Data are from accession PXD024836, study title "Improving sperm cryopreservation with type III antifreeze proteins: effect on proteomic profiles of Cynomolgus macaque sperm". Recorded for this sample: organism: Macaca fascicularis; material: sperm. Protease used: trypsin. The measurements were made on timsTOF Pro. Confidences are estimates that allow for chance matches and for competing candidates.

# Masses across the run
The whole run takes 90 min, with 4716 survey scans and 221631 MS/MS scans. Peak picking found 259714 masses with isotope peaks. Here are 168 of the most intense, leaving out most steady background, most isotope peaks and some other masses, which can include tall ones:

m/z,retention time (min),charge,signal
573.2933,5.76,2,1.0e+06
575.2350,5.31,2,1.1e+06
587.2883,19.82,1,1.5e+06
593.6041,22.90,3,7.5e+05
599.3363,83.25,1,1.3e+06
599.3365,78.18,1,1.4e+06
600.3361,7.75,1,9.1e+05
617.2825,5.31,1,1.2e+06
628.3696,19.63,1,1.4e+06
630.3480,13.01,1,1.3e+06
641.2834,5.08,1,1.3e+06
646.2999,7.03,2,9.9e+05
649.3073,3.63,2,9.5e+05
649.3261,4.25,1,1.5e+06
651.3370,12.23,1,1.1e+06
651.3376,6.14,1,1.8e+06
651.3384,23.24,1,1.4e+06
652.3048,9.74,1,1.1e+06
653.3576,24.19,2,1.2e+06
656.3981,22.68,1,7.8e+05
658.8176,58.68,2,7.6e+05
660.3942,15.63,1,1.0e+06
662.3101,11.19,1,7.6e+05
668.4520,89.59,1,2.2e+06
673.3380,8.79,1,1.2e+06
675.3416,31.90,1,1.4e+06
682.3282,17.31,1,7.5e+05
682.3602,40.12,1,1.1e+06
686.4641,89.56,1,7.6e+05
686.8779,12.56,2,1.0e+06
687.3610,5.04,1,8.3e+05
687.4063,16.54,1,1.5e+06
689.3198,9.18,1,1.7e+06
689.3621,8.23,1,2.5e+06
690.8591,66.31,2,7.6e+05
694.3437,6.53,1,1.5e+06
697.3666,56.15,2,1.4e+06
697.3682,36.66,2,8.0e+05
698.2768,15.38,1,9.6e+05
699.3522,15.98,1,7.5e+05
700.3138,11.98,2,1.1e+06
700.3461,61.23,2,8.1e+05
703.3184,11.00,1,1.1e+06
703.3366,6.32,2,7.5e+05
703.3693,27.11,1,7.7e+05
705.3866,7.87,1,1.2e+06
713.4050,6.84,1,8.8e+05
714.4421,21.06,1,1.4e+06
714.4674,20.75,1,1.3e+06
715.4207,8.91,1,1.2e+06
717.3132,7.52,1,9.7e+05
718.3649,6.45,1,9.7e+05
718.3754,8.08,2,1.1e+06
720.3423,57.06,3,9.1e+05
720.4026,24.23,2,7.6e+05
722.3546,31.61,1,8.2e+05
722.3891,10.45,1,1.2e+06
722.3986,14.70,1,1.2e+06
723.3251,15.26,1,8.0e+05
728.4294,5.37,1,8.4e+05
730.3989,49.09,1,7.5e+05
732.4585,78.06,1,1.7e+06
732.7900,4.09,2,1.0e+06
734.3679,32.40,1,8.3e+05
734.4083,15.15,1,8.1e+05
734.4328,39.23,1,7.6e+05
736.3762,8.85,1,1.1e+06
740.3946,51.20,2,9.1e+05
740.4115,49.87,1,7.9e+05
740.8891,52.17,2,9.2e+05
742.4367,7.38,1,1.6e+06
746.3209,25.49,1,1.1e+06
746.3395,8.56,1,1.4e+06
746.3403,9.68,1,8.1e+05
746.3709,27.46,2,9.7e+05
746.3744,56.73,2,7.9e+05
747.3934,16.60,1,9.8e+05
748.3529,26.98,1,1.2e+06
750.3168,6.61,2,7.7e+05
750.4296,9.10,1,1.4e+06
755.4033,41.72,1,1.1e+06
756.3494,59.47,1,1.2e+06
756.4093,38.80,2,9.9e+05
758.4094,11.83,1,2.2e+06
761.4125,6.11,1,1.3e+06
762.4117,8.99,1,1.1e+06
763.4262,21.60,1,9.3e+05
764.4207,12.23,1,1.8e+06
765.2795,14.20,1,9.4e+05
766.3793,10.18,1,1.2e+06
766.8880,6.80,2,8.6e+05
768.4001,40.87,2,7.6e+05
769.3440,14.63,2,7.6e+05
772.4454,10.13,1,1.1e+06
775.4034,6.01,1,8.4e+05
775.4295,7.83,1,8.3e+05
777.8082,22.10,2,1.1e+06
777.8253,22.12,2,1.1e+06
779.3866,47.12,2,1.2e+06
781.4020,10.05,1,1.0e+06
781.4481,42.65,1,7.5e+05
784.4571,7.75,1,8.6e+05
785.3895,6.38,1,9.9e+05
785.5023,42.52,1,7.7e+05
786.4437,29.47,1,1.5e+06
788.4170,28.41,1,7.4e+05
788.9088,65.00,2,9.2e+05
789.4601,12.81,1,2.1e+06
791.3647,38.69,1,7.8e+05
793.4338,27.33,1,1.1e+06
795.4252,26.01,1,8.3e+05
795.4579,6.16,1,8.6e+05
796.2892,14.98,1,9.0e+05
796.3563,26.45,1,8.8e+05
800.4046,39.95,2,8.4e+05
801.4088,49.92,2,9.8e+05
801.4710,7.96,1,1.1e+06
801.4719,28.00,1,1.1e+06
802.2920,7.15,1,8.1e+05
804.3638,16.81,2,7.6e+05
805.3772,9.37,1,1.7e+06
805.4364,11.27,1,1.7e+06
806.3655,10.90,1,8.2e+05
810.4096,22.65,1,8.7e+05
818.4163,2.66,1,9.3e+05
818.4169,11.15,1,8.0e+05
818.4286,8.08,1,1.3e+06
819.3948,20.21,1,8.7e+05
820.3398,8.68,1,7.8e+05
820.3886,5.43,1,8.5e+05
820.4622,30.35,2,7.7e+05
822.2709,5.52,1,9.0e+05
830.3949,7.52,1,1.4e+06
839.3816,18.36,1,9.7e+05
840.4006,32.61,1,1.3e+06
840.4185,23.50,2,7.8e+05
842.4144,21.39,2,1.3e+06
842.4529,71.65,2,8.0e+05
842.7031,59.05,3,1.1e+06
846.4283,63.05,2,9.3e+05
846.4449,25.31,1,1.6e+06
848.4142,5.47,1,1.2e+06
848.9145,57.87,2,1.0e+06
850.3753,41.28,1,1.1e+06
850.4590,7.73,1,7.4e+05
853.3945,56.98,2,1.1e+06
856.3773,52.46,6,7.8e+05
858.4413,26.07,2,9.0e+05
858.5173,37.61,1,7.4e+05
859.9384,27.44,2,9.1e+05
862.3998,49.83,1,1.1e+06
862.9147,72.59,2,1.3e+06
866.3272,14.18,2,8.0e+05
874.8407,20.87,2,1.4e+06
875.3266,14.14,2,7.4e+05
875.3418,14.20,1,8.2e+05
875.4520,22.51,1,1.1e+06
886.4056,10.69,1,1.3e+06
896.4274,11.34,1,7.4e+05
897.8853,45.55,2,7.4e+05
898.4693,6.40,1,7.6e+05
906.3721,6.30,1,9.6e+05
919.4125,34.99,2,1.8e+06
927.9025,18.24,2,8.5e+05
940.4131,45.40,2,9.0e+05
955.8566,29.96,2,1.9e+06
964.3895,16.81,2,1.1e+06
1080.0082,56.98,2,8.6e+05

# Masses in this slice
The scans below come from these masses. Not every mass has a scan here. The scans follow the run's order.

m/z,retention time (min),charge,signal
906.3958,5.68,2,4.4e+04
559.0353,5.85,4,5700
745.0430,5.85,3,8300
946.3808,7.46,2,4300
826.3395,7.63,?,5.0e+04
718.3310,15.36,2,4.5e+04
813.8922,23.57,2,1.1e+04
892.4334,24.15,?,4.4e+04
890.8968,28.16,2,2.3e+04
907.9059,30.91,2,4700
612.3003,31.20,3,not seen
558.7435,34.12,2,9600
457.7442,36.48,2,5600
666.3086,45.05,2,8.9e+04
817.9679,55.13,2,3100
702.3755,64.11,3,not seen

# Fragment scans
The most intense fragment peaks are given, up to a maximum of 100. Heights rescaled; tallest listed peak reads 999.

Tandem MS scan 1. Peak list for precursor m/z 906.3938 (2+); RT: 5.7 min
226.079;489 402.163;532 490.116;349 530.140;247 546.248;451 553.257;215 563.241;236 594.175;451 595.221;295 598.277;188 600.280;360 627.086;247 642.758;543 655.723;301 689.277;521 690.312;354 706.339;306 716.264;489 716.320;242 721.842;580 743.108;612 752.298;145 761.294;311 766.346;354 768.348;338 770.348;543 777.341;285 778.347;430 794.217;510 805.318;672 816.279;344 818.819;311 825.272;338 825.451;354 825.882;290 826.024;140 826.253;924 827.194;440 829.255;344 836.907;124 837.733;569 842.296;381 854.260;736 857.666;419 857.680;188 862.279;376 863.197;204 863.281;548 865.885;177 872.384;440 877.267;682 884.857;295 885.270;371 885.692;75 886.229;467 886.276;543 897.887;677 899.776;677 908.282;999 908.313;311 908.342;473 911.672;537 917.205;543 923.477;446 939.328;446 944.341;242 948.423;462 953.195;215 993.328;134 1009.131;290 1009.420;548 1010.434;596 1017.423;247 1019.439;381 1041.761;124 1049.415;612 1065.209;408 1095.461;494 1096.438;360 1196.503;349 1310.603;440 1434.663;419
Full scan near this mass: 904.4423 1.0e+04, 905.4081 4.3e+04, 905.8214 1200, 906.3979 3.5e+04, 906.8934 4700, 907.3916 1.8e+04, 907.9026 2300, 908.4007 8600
Ranked matches:
#1 ASNETLTSGSSSGSDQQR (90%)
What each peak is: b_4 at 402.163 | b_6-H2O at 598.277 | y_6 at 690.312 | y_15²⁺ at 770.348 | y_7 at 777.341 | precursor-NH3²⁺ at 897.887 | b_10 at 948.423 | y_11 at 1095.461 | y_12 at 1196.503

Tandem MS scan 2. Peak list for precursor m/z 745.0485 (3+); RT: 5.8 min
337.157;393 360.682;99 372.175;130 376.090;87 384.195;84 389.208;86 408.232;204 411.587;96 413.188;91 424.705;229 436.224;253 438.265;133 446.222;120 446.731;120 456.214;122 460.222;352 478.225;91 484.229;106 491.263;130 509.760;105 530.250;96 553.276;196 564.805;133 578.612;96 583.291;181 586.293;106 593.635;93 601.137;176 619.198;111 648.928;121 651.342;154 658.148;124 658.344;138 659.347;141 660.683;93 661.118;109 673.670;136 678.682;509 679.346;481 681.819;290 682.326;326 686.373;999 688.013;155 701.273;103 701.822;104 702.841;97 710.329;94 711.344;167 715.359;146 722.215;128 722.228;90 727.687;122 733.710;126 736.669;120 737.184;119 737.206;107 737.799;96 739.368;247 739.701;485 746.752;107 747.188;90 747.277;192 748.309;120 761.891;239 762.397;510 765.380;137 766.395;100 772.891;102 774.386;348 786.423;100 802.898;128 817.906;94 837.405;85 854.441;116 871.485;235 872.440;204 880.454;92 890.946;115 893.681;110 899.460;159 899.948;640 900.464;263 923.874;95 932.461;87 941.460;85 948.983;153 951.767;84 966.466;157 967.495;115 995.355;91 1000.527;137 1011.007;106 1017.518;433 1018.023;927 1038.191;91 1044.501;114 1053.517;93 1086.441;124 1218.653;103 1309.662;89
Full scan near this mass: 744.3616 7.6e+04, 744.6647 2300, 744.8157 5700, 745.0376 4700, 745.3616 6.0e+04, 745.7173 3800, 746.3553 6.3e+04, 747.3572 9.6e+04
Ranked matches:
#1 AQHVFQHAVSQEGKPVTNQK (99%)
What each peak is: b_3 at 337.157 | y_3-NH3 at 372.175 | internal-HVF at 384.195 | y_3 at 389.208 | a_4 at 408.232 | internal-FQH at 413.188 | b_7²⁺ at 424.705 | b_4 at 436.224 | b_8²⁺ at 460.222 | b_9²⁺ at 509.760 | b_10²⁺ at 553.276 | y_10²⁺ at 564.805 | b_5 at 583.291 | y_18³⁺ at 678.682 | b_12²⁺ at 681.819 | b_12²⁺+i at 682.326 | y_6 at 686.373 | b_13-NH3²⁺ at 701.822 | b_13²⁺ at 710.329 | b_6 at 711.344 | precursor-NH3³⁺ at 739.368 | precursor-NH3³⁺+i at 739.701 | y_14²⁺ at 761.891 | b_14-H2O²⁺ at 765.380 | b_14²⁺ at 774.386 | y_8 at 871.485 | b_16²⁺ at 872.440 | y_16-NH3²⁺ at 890.946 | y_16²⁺ at 899.460 | y_17²⁺ at 948.983 | y_9 at 1000.527 | y_18²⁺ at 1017.518 | y_18²⁺+i at 1018.023

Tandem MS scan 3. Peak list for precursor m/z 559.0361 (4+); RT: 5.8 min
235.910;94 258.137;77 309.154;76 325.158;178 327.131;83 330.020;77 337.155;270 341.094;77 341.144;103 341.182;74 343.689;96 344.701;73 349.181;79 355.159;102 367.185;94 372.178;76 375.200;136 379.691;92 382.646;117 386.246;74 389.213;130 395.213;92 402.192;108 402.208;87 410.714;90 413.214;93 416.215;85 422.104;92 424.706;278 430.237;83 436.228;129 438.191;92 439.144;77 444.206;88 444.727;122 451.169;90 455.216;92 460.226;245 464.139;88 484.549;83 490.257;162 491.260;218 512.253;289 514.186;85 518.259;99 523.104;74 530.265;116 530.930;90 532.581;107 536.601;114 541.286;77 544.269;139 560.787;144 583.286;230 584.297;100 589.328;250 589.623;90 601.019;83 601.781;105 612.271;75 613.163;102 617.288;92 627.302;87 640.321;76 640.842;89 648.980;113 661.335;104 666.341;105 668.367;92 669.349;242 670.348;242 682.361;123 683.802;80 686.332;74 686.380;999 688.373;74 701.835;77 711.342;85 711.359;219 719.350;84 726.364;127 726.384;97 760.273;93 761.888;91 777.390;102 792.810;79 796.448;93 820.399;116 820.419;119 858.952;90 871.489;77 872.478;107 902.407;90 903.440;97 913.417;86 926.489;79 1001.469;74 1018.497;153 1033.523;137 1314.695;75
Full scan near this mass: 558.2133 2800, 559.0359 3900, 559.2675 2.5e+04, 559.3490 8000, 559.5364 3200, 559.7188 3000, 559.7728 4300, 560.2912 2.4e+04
The same neutral mass as scan 2, at another charge and at about the same time. The peaks in common include that scan's b_5, b_6, b_7²⁺, b_8²⁺, y_3, y_6, y_8 and y_14²⁺.
Ranked matches:
#1 AQHVFQHAVSQEGKPVTNQK (99%)
What each peak is: b_3 at 337.155 | y_6²⁺ at 343.689 | y_3-NH3 at 372.178 | internal-VFQ at 375.200 | y_3 at 389.213 | b_7²⁺ at 424.706 | b_4 at 436.228 | internal-VSQE at 444.206 | b_8²⁺ at 460.226 | y_4 at 490.257 | b_10-H2O²⁺ at 544.269 | b_5 at 583.286 | y_5 at 589.328 | y_6-H2O at 668.367 | y_6-NH3 at 669.349 | y_6 at 686.380 | b_13-NH3²⁺ at 701.835 | b_6 at 711.359 | y_14²⁺ at 761.888 | y_7-H2O at 796.448 | y_8 at 871.489 | b_8-NH3 at 902.407 | b_9-NH3 at 1001.469 | b_9 at 1018.497 | y_12 at 1314.695

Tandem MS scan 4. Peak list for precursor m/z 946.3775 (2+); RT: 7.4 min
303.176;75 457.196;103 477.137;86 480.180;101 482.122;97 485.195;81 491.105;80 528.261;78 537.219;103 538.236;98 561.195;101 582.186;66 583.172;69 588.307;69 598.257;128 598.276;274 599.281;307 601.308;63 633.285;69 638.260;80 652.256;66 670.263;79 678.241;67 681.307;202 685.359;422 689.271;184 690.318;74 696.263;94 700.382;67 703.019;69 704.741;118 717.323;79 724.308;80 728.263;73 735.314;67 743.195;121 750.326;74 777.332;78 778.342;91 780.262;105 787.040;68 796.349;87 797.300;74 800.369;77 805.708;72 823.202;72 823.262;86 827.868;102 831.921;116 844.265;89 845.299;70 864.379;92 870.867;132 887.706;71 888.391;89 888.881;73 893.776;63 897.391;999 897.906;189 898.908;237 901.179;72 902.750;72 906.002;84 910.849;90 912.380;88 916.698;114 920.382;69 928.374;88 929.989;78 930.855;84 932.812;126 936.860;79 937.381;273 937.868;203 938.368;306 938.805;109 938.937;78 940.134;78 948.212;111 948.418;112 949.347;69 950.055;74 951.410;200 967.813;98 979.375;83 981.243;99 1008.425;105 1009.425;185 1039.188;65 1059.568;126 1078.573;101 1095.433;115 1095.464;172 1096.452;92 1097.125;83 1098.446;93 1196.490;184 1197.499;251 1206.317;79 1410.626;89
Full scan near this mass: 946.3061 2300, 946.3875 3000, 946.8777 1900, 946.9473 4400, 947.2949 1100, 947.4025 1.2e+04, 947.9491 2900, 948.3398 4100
Compared with scan 1, the neutral mass is about 79.97 Da heavier. Recurring here: that scan's y_6, y_7, y_11 and y_12. Moved by the same mass: scan 1's b_4 to 482.122.
Ranked matches:
#1 AS[Phospho]NETLTSGSSSGSDQQR (90%)
What each peak is: y_2 at 303.176 | b_4 at 482.122 | b_5-H3PO4 at 485.195 | y_4-H2O at 528.261 | b_5 at 583.172 | b_6-H3PO4 at 598.276 | y_5 at 633.285 | b_6-H2O at 678.241 | y_6 at 690.318 | b_6 at 696.263 | y_7 at 777.332 | b_7-NH3 at 780.262 | b_7 at 797.300 | y_8 at 864.379 | precursor-H3PO4²⁺ at 897.391 | y_17²⁺ at 910.849 | precursor-H2O²⁺ at 937.381 | precursor-NH3²⁺ at 937.868 | precursor-NH3²⁺+i at 938.368 | y_9 at 951.410 | y_10 at 1008.425 | y_11 at 1095.464 | y_12 at 1196.490 | y_12+i at 1197.499 | y_14 at 1410.626

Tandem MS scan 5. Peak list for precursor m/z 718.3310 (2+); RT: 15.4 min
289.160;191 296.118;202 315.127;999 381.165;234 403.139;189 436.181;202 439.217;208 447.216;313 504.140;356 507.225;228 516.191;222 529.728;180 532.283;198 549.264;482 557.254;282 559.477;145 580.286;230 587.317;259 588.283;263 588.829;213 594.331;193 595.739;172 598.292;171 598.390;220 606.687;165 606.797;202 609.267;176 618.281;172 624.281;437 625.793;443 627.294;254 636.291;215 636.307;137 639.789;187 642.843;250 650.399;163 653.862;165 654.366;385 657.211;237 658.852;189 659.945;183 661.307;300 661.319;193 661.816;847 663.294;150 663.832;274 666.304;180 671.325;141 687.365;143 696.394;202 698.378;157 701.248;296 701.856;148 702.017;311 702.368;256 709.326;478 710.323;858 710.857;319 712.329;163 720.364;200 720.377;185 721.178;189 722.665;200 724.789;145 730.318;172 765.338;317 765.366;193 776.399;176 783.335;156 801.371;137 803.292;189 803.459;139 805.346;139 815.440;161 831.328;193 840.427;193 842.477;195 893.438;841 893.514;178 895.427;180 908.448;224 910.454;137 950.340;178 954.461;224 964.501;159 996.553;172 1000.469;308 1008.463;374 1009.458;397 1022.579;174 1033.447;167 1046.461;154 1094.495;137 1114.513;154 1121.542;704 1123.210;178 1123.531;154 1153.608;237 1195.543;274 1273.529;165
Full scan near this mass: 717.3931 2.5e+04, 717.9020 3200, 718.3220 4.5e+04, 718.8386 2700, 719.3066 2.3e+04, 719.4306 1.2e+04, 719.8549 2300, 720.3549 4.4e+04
Ranked matches:
#1 NAEIDKESLC[Carbamidomethyl]EK (99%)
What each peak is: b_3 at 315.127 | y_3 at 436.181 | y_7²⁺ at 447.216 | y_4 at 549.264 | y_5-H2O at 618.281 | y_10²⁺ at 625.793 | b_11-H2O²⁺ at 636.291 | y_5 at 636.307 | y_11²⁺ at 661.319 | b_6 at 671.325 | precursor-H2O²⁺ at 709.326 | y_6 at 765.338 | b_7-NH3 at 783.335 | y_7 at 893.438 | b_9 at 1000.469 | y_8 at 1008.463 | y_8+i at 1009.458 | y_9 at 1121.542

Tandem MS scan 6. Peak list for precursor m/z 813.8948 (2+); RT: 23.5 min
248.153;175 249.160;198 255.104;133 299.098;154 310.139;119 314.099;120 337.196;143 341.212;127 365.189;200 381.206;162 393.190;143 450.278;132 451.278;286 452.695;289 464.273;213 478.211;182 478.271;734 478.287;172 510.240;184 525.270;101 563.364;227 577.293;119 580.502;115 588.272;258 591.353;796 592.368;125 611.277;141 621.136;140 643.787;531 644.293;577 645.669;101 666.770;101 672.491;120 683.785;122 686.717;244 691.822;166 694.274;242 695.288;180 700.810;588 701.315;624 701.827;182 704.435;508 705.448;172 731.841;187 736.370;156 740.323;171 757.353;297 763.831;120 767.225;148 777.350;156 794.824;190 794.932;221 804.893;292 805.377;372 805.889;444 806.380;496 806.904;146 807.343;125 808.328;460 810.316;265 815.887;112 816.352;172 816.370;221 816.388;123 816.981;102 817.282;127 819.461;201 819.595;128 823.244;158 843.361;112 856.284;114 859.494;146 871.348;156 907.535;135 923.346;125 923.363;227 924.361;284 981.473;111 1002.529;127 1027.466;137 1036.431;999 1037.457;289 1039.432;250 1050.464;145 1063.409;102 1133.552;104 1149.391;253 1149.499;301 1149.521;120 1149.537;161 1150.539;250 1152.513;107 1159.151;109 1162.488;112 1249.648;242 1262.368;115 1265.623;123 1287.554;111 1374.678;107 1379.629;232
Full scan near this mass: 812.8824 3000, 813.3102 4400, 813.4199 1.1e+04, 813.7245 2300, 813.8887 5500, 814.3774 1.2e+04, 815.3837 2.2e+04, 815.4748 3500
Ranked matches:
#1 LLNHILDNSEDDTK (99%)
What each peak is: y_2 at 248.153 | b_3 at 341.212 | internal-LNH at 365.189 | a_4 at 450.278 | y_4 at 478.211 | b_4 at 478.271 | a_5 at 563.364 | b_5 at 591.353 | y_11²⁺ at 643.787 | y_11²⁺+i at 644.293 | y_6 at 694.274 | y_12²⁺ at 700.810 | y_12²⁺+i at 701.315 | b_6 at 704.435 | b_13-H2O²⁺ at 731.841 | y_13²⁺ at 757.353 | precursor-H2O²⁺ at 804.893 | precursor-NH3²⁺ at 805.377 | y_7 at 808.328 | b_7 at 819.461 | y_8 at 923.363 | b_9-H2O at 1002.529 | y_9 at 1036.431 | y_10 at 1149.521 | b_12 at 1379.629

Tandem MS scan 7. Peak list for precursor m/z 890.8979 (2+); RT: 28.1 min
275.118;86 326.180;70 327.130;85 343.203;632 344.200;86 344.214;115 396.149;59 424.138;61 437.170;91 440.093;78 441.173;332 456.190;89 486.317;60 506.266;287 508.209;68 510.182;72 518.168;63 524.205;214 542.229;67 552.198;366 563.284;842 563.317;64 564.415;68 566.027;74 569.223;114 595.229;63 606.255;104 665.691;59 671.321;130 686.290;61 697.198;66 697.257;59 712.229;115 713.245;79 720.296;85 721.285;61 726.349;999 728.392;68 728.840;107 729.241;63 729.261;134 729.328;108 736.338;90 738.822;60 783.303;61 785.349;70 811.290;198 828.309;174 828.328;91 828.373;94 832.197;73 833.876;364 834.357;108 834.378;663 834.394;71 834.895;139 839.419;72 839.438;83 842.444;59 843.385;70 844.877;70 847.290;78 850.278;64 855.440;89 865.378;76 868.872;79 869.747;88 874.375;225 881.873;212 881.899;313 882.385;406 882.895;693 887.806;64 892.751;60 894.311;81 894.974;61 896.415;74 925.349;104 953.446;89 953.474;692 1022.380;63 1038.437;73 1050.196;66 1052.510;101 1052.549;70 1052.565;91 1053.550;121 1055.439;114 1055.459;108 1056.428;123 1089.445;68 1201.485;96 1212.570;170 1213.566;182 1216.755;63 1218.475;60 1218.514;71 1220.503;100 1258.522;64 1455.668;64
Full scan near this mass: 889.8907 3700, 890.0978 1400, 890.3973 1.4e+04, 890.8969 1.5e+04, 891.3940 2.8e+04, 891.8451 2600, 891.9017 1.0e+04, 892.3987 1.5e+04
Ranked matches:
#1 NPDNQC[Carbamidomethyl]VNIYGYPAR (99%)
What each peak is: y_3-NH3 at 326.180 | b_3 at 327.130 | y_3 at 343.203 | b_4-NH3 at 424.138 | b_4 at 441.173 | y_4 at 506.266 | b_5-NH3 at 552.198 | y_5 at 563.284 | b_5 at 569.223 | b_6-NH3 at 712.229 | y_6 at 726.349 | b_6 at 729.261 | y_13²⁺ at 785.349 | b_7-NH3 at 811.290 | b_7 at 828.328 | y_14²⁺ at 833.876 | y_14²⁺+i at 834.378 | y_7 at 839.438 | precursor-H2O²⁺ at 881.899 | precursor-NH3²⁺ at 882.385 | b_8-NH3 at 925.349 | y_8 at 953.474 | b_9-NH3 at 1038.437 | y_9 at 1052.549 | b_9 at 1055.459 | b_10-NH3 at 1201.485 | y_10 at 1212.570 | y_10+i at 1213.566 | b_10 at 1218.514 | b_11-NH3 at 1258.522

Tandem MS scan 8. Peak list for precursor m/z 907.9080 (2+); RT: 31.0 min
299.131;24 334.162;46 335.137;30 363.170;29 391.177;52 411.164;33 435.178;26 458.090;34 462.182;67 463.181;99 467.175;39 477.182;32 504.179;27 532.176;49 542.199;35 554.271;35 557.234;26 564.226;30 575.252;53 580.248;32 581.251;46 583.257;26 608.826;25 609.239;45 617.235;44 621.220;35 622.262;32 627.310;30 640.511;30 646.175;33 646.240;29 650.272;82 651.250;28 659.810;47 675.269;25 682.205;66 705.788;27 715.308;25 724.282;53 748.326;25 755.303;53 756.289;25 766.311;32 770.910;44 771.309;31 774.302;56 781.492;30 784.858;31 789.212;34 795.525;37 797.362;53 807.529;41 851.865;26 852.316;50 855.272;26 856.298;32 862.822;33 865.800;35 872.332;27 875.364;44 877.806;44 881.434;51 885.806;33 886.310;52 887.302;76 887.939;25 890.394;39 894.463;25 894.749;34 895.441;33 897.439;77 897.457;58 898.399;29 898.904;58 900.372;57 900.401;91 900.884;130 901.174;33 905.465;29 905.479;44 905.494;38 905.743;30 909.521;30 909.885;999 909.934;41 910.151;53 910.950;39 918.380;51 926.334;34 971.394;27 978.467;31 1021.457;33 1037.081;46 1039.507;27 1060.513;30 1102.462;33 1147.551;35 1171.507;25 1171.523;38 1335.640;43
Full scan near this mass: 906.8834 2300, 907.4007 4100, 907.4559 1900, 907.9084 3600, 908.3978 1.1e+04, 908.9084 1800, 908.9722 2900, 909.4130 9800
Ranked matches:
#1 QSTYTSSYPRPPSC[Carbamidomethyl]AL (90%)
What each peak is: b_3-H2O at 299.131 | y_3 at 363.170 | b_4-NH3 at 463.181 | b_5-NH3 at 564.226 | b_5 at 581.251 | b_6-H2O at 650.272 | b_6-NH3 at 651.250 | y_12-NH3²⁺ at 659.810 | y_8 at 897.457 | precursor-H2O²⁺ at 898.904 | b_8-H2O at 900.372 | b_8 at 918.380 | y_9 at 1060.513 | y_10 at 1147.551 | b_10 at 1171.523 | y_12 at 1335.640

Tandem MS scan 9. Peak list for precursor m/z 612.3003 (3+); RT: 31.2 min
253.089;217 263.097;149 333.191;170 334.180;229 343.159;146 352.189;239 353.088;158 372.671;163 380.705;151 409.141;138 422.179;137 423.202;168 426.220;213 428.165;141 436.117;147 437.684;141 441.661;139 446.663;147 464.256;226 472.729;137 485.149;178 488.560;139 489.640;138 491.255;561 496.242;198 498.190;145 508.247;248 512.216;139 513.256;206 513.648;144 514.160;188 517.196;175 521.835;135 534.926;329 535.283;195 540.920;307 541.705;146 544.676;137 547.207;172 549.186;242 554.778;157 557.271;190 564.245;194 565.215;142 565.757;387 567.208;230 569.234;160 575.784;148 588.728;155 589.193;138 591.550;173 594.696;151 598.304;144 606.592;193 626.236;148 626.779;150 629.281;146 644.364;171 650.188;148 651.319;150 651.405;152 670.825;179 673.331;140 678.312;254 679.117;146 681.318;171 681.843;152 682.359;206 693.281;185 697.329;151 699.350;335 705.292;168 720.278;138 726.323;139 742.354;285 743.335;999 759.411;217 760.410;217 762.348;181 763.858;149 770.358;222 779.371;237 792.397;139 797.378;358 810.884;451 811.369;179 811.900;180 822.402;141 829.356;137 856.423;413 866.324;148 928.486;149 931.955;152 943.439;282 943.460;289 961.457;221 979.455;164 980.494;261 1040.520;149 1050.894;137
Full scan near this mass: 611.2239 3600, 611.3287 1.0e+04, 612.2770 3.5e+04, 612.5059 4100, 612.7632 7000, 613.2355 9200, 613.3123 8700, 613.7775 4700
Ranked matches:
#1 TIHSGPEGLSIHDGTWK (99%)
What each peak is: y_2 at 333.191 | b_3-H2O at 334.180 | b_3 at 352.189 | y_4 at 491.255 | b_5 at 496.242 | y_10²⁺ at 557.271 | y_6-NH3 at 726.323 | y_14²⁺ at 742.354 | y_6 at 743.335 | b_8 at 779.371 | y_15²⁺ at 810.884 | y_7 at 856.423 | y_8 at 943.460 | b_10-H2O at 961.457

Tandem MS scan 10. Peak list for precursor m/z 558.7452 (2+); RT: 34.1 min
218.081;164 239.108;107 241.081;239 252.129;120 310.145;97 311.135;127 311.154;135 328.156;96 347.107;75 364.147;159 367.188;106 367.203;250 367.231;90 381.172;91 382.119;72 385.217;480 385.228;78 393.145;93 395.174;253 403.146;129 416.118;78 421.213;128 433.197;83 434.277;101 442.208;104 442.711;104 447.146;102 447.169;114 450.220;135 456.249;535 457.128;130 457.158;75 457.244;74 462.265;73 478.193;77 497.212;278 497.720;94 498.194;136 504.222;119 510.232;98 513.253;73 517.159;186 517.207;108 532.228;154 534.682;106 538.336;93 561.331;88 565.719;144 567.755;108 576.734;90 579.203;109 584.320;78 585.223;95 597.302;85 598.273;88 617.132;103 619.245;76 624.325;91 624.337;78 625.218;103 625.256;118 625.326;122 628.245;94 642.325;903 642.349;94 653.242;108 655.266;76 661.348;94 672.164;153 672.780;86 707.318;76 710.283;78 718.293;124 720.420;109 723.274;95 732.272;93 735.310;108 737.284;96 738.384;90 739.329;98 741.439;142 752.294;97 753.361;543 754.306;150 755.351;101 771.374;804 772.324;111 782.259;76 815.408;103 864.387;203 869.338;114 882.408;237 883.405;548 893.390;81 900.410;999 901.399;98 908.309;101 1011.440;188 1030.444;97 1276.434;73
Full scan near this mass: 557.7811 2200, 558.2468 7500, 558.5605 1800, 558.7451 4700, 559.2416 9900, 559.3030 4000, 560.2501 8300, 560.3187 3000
Ranked matches:
#1 SEEEWAHTK (99%)
What each peak is: internal-AHT at 310.145 | y_3-H2O at 367.203 | y_3 at 385.217 | y_7-NH3²⁺ at 442.208 | y_7-NH3²⁺+i at 442.711 | y_4 at 456.249 | b_4-H2O at 457.158 | y_5-H2O at 624.325 | y_5 at 642.325 | b_6 at 732.272 | y_6-H2O at 753.361 | y_6 at 771.374 | b_7 at 869.338 | y_7-H2O at 882.408 | y_7-NH3 at 883.405 | y_7 at 900.410 | y_8-H2O at 1011.440

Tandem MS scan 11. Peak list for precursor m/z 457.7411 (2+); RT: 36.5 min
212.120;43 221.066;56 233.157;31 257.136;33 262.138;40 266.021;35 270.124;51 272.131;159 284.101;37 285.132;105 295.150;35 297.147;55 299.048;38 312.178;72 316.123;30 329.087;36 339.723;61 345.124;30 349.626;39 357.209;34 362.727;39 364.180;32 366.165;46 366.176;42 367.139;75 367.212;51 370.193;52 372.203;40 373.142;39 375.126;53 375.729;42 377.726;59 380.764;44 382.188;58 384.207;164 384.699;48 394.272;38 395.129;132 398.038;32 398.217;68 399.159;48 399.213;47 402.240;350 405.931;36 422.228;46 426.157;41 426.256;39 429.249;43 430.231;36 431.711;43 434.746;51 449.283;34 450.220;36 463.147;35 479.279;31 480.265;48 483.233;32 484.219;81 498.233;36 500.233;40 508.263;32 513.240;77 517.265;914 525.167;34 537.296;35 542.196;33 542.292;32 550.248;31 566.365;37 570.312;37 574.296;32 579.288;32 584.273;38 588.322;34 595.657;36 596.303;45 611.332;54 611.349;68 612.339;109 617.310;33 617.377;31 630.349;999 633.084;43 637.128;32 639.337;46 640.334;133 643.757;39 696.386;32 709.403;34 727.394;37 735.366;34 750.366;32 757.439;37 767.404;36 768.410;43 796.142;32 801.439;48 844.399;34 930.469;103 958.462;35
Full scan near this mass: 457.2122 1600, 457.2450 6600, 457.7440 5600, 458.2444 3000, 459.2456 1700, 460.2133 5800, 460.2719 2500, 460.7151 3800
Ranked matches:
#1 FHIDIGGR (90%)
What each peak is: a_2 at 257.136 | y_3-NH3 at 272.131 | b_2 at 285.132 | internal-HID at 366.176 | y_7²⁺ at 384.207 | b_3 at 398.217 | y_4 at 402.240 | b_4 at 513.240 | y_5 at 517.265 | y_6-H2O at 612.339 | y_6 at 630.349 | y_7 at 767.404

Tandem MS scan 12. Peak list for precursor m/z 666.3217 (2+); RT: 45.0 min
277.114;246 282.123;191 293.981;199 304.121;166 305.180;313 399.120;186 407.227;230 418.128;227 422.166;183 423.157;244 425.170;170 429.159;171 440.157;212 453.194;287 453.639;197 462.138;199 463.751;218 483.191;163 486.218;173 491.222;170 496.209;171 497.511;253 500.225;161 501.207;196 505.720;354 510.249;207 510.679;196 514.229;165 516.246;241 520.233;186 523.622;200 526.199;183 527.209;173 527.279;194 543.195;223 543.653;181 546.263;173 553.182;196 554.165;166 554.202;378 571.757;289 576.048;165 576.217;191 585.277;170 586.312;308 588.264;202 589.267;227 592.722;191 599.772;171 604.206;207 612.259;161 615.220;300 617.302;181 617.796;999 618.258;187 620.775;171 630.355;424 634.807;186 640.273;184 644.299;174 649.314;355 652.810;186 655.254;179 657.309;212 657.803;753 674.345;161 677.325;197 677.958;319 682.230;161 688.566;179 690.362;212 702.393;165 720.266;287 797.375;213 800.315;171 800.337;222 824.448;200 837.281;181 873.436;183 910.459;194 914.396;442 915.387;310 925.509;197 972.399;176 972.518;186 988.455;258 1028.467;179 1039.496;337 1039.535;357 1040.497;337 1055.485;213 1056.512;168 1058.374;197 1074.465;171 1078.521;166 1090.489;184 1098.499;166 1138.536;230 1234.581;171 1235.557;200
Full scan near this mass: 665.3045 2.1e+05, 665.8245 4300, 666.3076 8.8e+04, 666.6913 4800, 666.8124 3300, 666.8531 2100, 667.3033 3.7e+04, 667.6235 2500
Ranked matches:
#1 PPDDEFVNIASK (75%)
#2 other (25%)
What each peak is: y_3 at 305.180 | b_5 at 554.202 | y_11²⁺ at 617.796 | precursor-H2O²⁺ at 657.309 | precursor-NH3²⁺ at 657.803 | b_7 at 800.337 | b_10 at 1098.499 | y_11 at 1234.581

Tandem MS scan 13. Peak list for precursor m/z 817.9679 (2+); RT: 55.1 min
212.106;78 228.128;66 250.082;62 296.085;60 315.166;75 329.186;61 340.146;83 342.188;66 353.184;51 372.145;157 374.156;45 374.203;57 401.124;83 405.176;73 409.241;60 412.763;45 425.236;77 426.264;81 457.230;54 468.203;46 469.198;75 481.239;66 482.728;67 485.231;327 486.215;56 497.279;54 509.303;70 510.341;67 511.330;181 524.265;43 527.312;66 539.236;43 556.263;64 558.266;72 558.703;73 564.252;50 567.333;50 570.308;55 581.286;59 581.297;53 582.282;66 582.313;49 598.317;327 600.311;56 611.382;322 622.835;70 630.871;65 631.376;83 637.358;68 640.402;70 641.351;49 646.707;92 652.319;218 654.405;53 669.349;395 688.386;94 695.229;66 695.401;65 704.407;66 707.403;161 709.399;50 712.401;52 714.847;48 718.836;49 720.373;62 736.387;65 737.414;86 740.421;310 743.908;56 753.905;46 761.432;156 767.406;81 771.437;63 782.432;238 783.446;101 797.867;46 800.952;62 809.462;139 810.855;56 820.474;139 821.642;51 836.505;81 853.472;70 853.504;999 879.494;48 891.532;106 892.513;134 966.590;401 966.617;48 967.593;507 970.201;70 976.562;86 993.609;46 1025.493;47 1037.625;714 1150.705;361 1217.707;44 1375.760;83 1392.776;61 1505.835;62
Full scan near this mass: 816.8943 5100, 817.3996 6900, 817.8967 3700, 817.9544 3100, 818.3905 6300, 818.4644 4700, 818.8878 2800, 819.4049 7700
Ranked matches:
#1 INEQLALLETHLLK (99%)
What each peak is: b_3-NH3 at 340.146 | internal-NEQ at 372.145 | internal-QLAL at 426.264 | b_4-NH3 at 468.203 | internal-LETH at 481.239 | b_4 at 485.231 | y_4 at 510.341 | b_5-NH3 at 581.286 | b_5 at 598.317 | y_5 at 611.382 | b_11-H2O²⁺ at 622.835 | y_11-NH3²⁺ at 631.376 | a_6 at 641.351 | b_6-NH3 at 652.319 | b_6 at 669.349 | b_12²⁺ at 688.386 | y_12-H2O²⁺ at 695.401 | y_12²⁺ at 704.407 | y_6 at 740.421 | y_13²⁺ at 761.432 | b_7 at 782.432 | precursor-NH3²⁺ at 809.462 | y_7 at 853.504 | y_8 at 966.590 | y_9 at 1037.625 | y_10 at 1150.705 | b_12 at 1375.760

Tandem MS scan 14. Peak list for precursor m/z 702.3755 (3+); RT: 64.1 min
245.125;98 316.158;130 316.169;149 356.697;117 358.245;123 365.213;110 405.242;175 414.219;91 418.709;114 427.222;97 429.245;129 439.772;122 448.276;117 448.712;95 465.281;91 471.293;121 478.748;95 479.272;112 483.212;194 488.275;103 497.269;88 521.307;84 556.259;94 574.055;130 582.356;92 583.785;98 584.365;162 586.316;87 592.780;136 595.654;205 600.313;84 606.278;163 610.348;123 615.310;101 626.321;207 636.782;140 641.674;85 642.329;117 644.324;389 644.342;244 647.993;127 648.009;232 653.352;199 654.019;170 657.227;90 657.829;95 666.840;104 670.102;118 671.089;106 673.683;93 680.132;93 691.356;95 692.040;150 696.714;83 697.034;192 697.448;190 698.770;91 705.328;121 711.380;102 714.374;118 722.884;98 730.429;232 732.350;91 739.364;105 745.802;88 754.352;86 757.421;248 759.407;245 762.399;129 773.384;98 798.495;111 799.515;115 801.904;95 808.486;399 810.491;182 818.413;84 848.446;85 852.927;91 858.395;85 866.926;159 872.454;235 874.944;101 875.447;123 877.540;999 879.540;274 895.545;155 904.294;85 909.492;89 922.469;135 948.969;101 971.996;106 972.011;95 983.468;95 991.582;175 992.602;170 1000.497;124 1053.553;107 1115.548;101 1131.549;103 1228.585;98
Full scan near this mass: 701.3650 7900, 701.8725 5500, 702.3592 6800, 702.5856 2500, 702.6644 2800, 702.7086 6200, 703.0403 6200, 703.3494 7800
Ranked matches: not identified

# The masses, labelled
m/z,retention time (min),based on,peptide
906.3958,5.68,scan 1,ASNETLTSGSSSGSDQQR
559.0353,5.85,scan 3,AQHVFQHAVSQEGKPVTNQK
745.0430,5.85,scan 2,AQHVFQHAVSQEGKPVTNQK
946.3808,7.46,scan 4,AS[Phospho]NETLTSGSSSGSDQQR
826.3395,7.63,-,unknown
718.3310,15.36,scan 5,NAEIDKESLC[Carbamidomethyl]EK
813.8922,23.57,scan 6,LLNHILDNSEDDTK
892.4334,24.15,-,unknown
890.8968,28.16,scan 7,NPDNQC[Carbamidomethyl]VNIYGYPAR
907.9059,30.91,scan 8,QSTYTSSYPRPPSC[Carbamidomethyl]AL
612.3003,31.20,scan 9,TIHSGPEGLSIHDGTWK
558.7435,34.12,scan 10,SEEEWAHTK
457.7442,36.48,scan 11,FHIDIGGR
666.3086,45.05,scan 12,PPDDEFVNIASK (uncertain)
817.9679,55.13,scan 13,INEQLALLETHLLK
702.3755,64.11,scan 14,unknown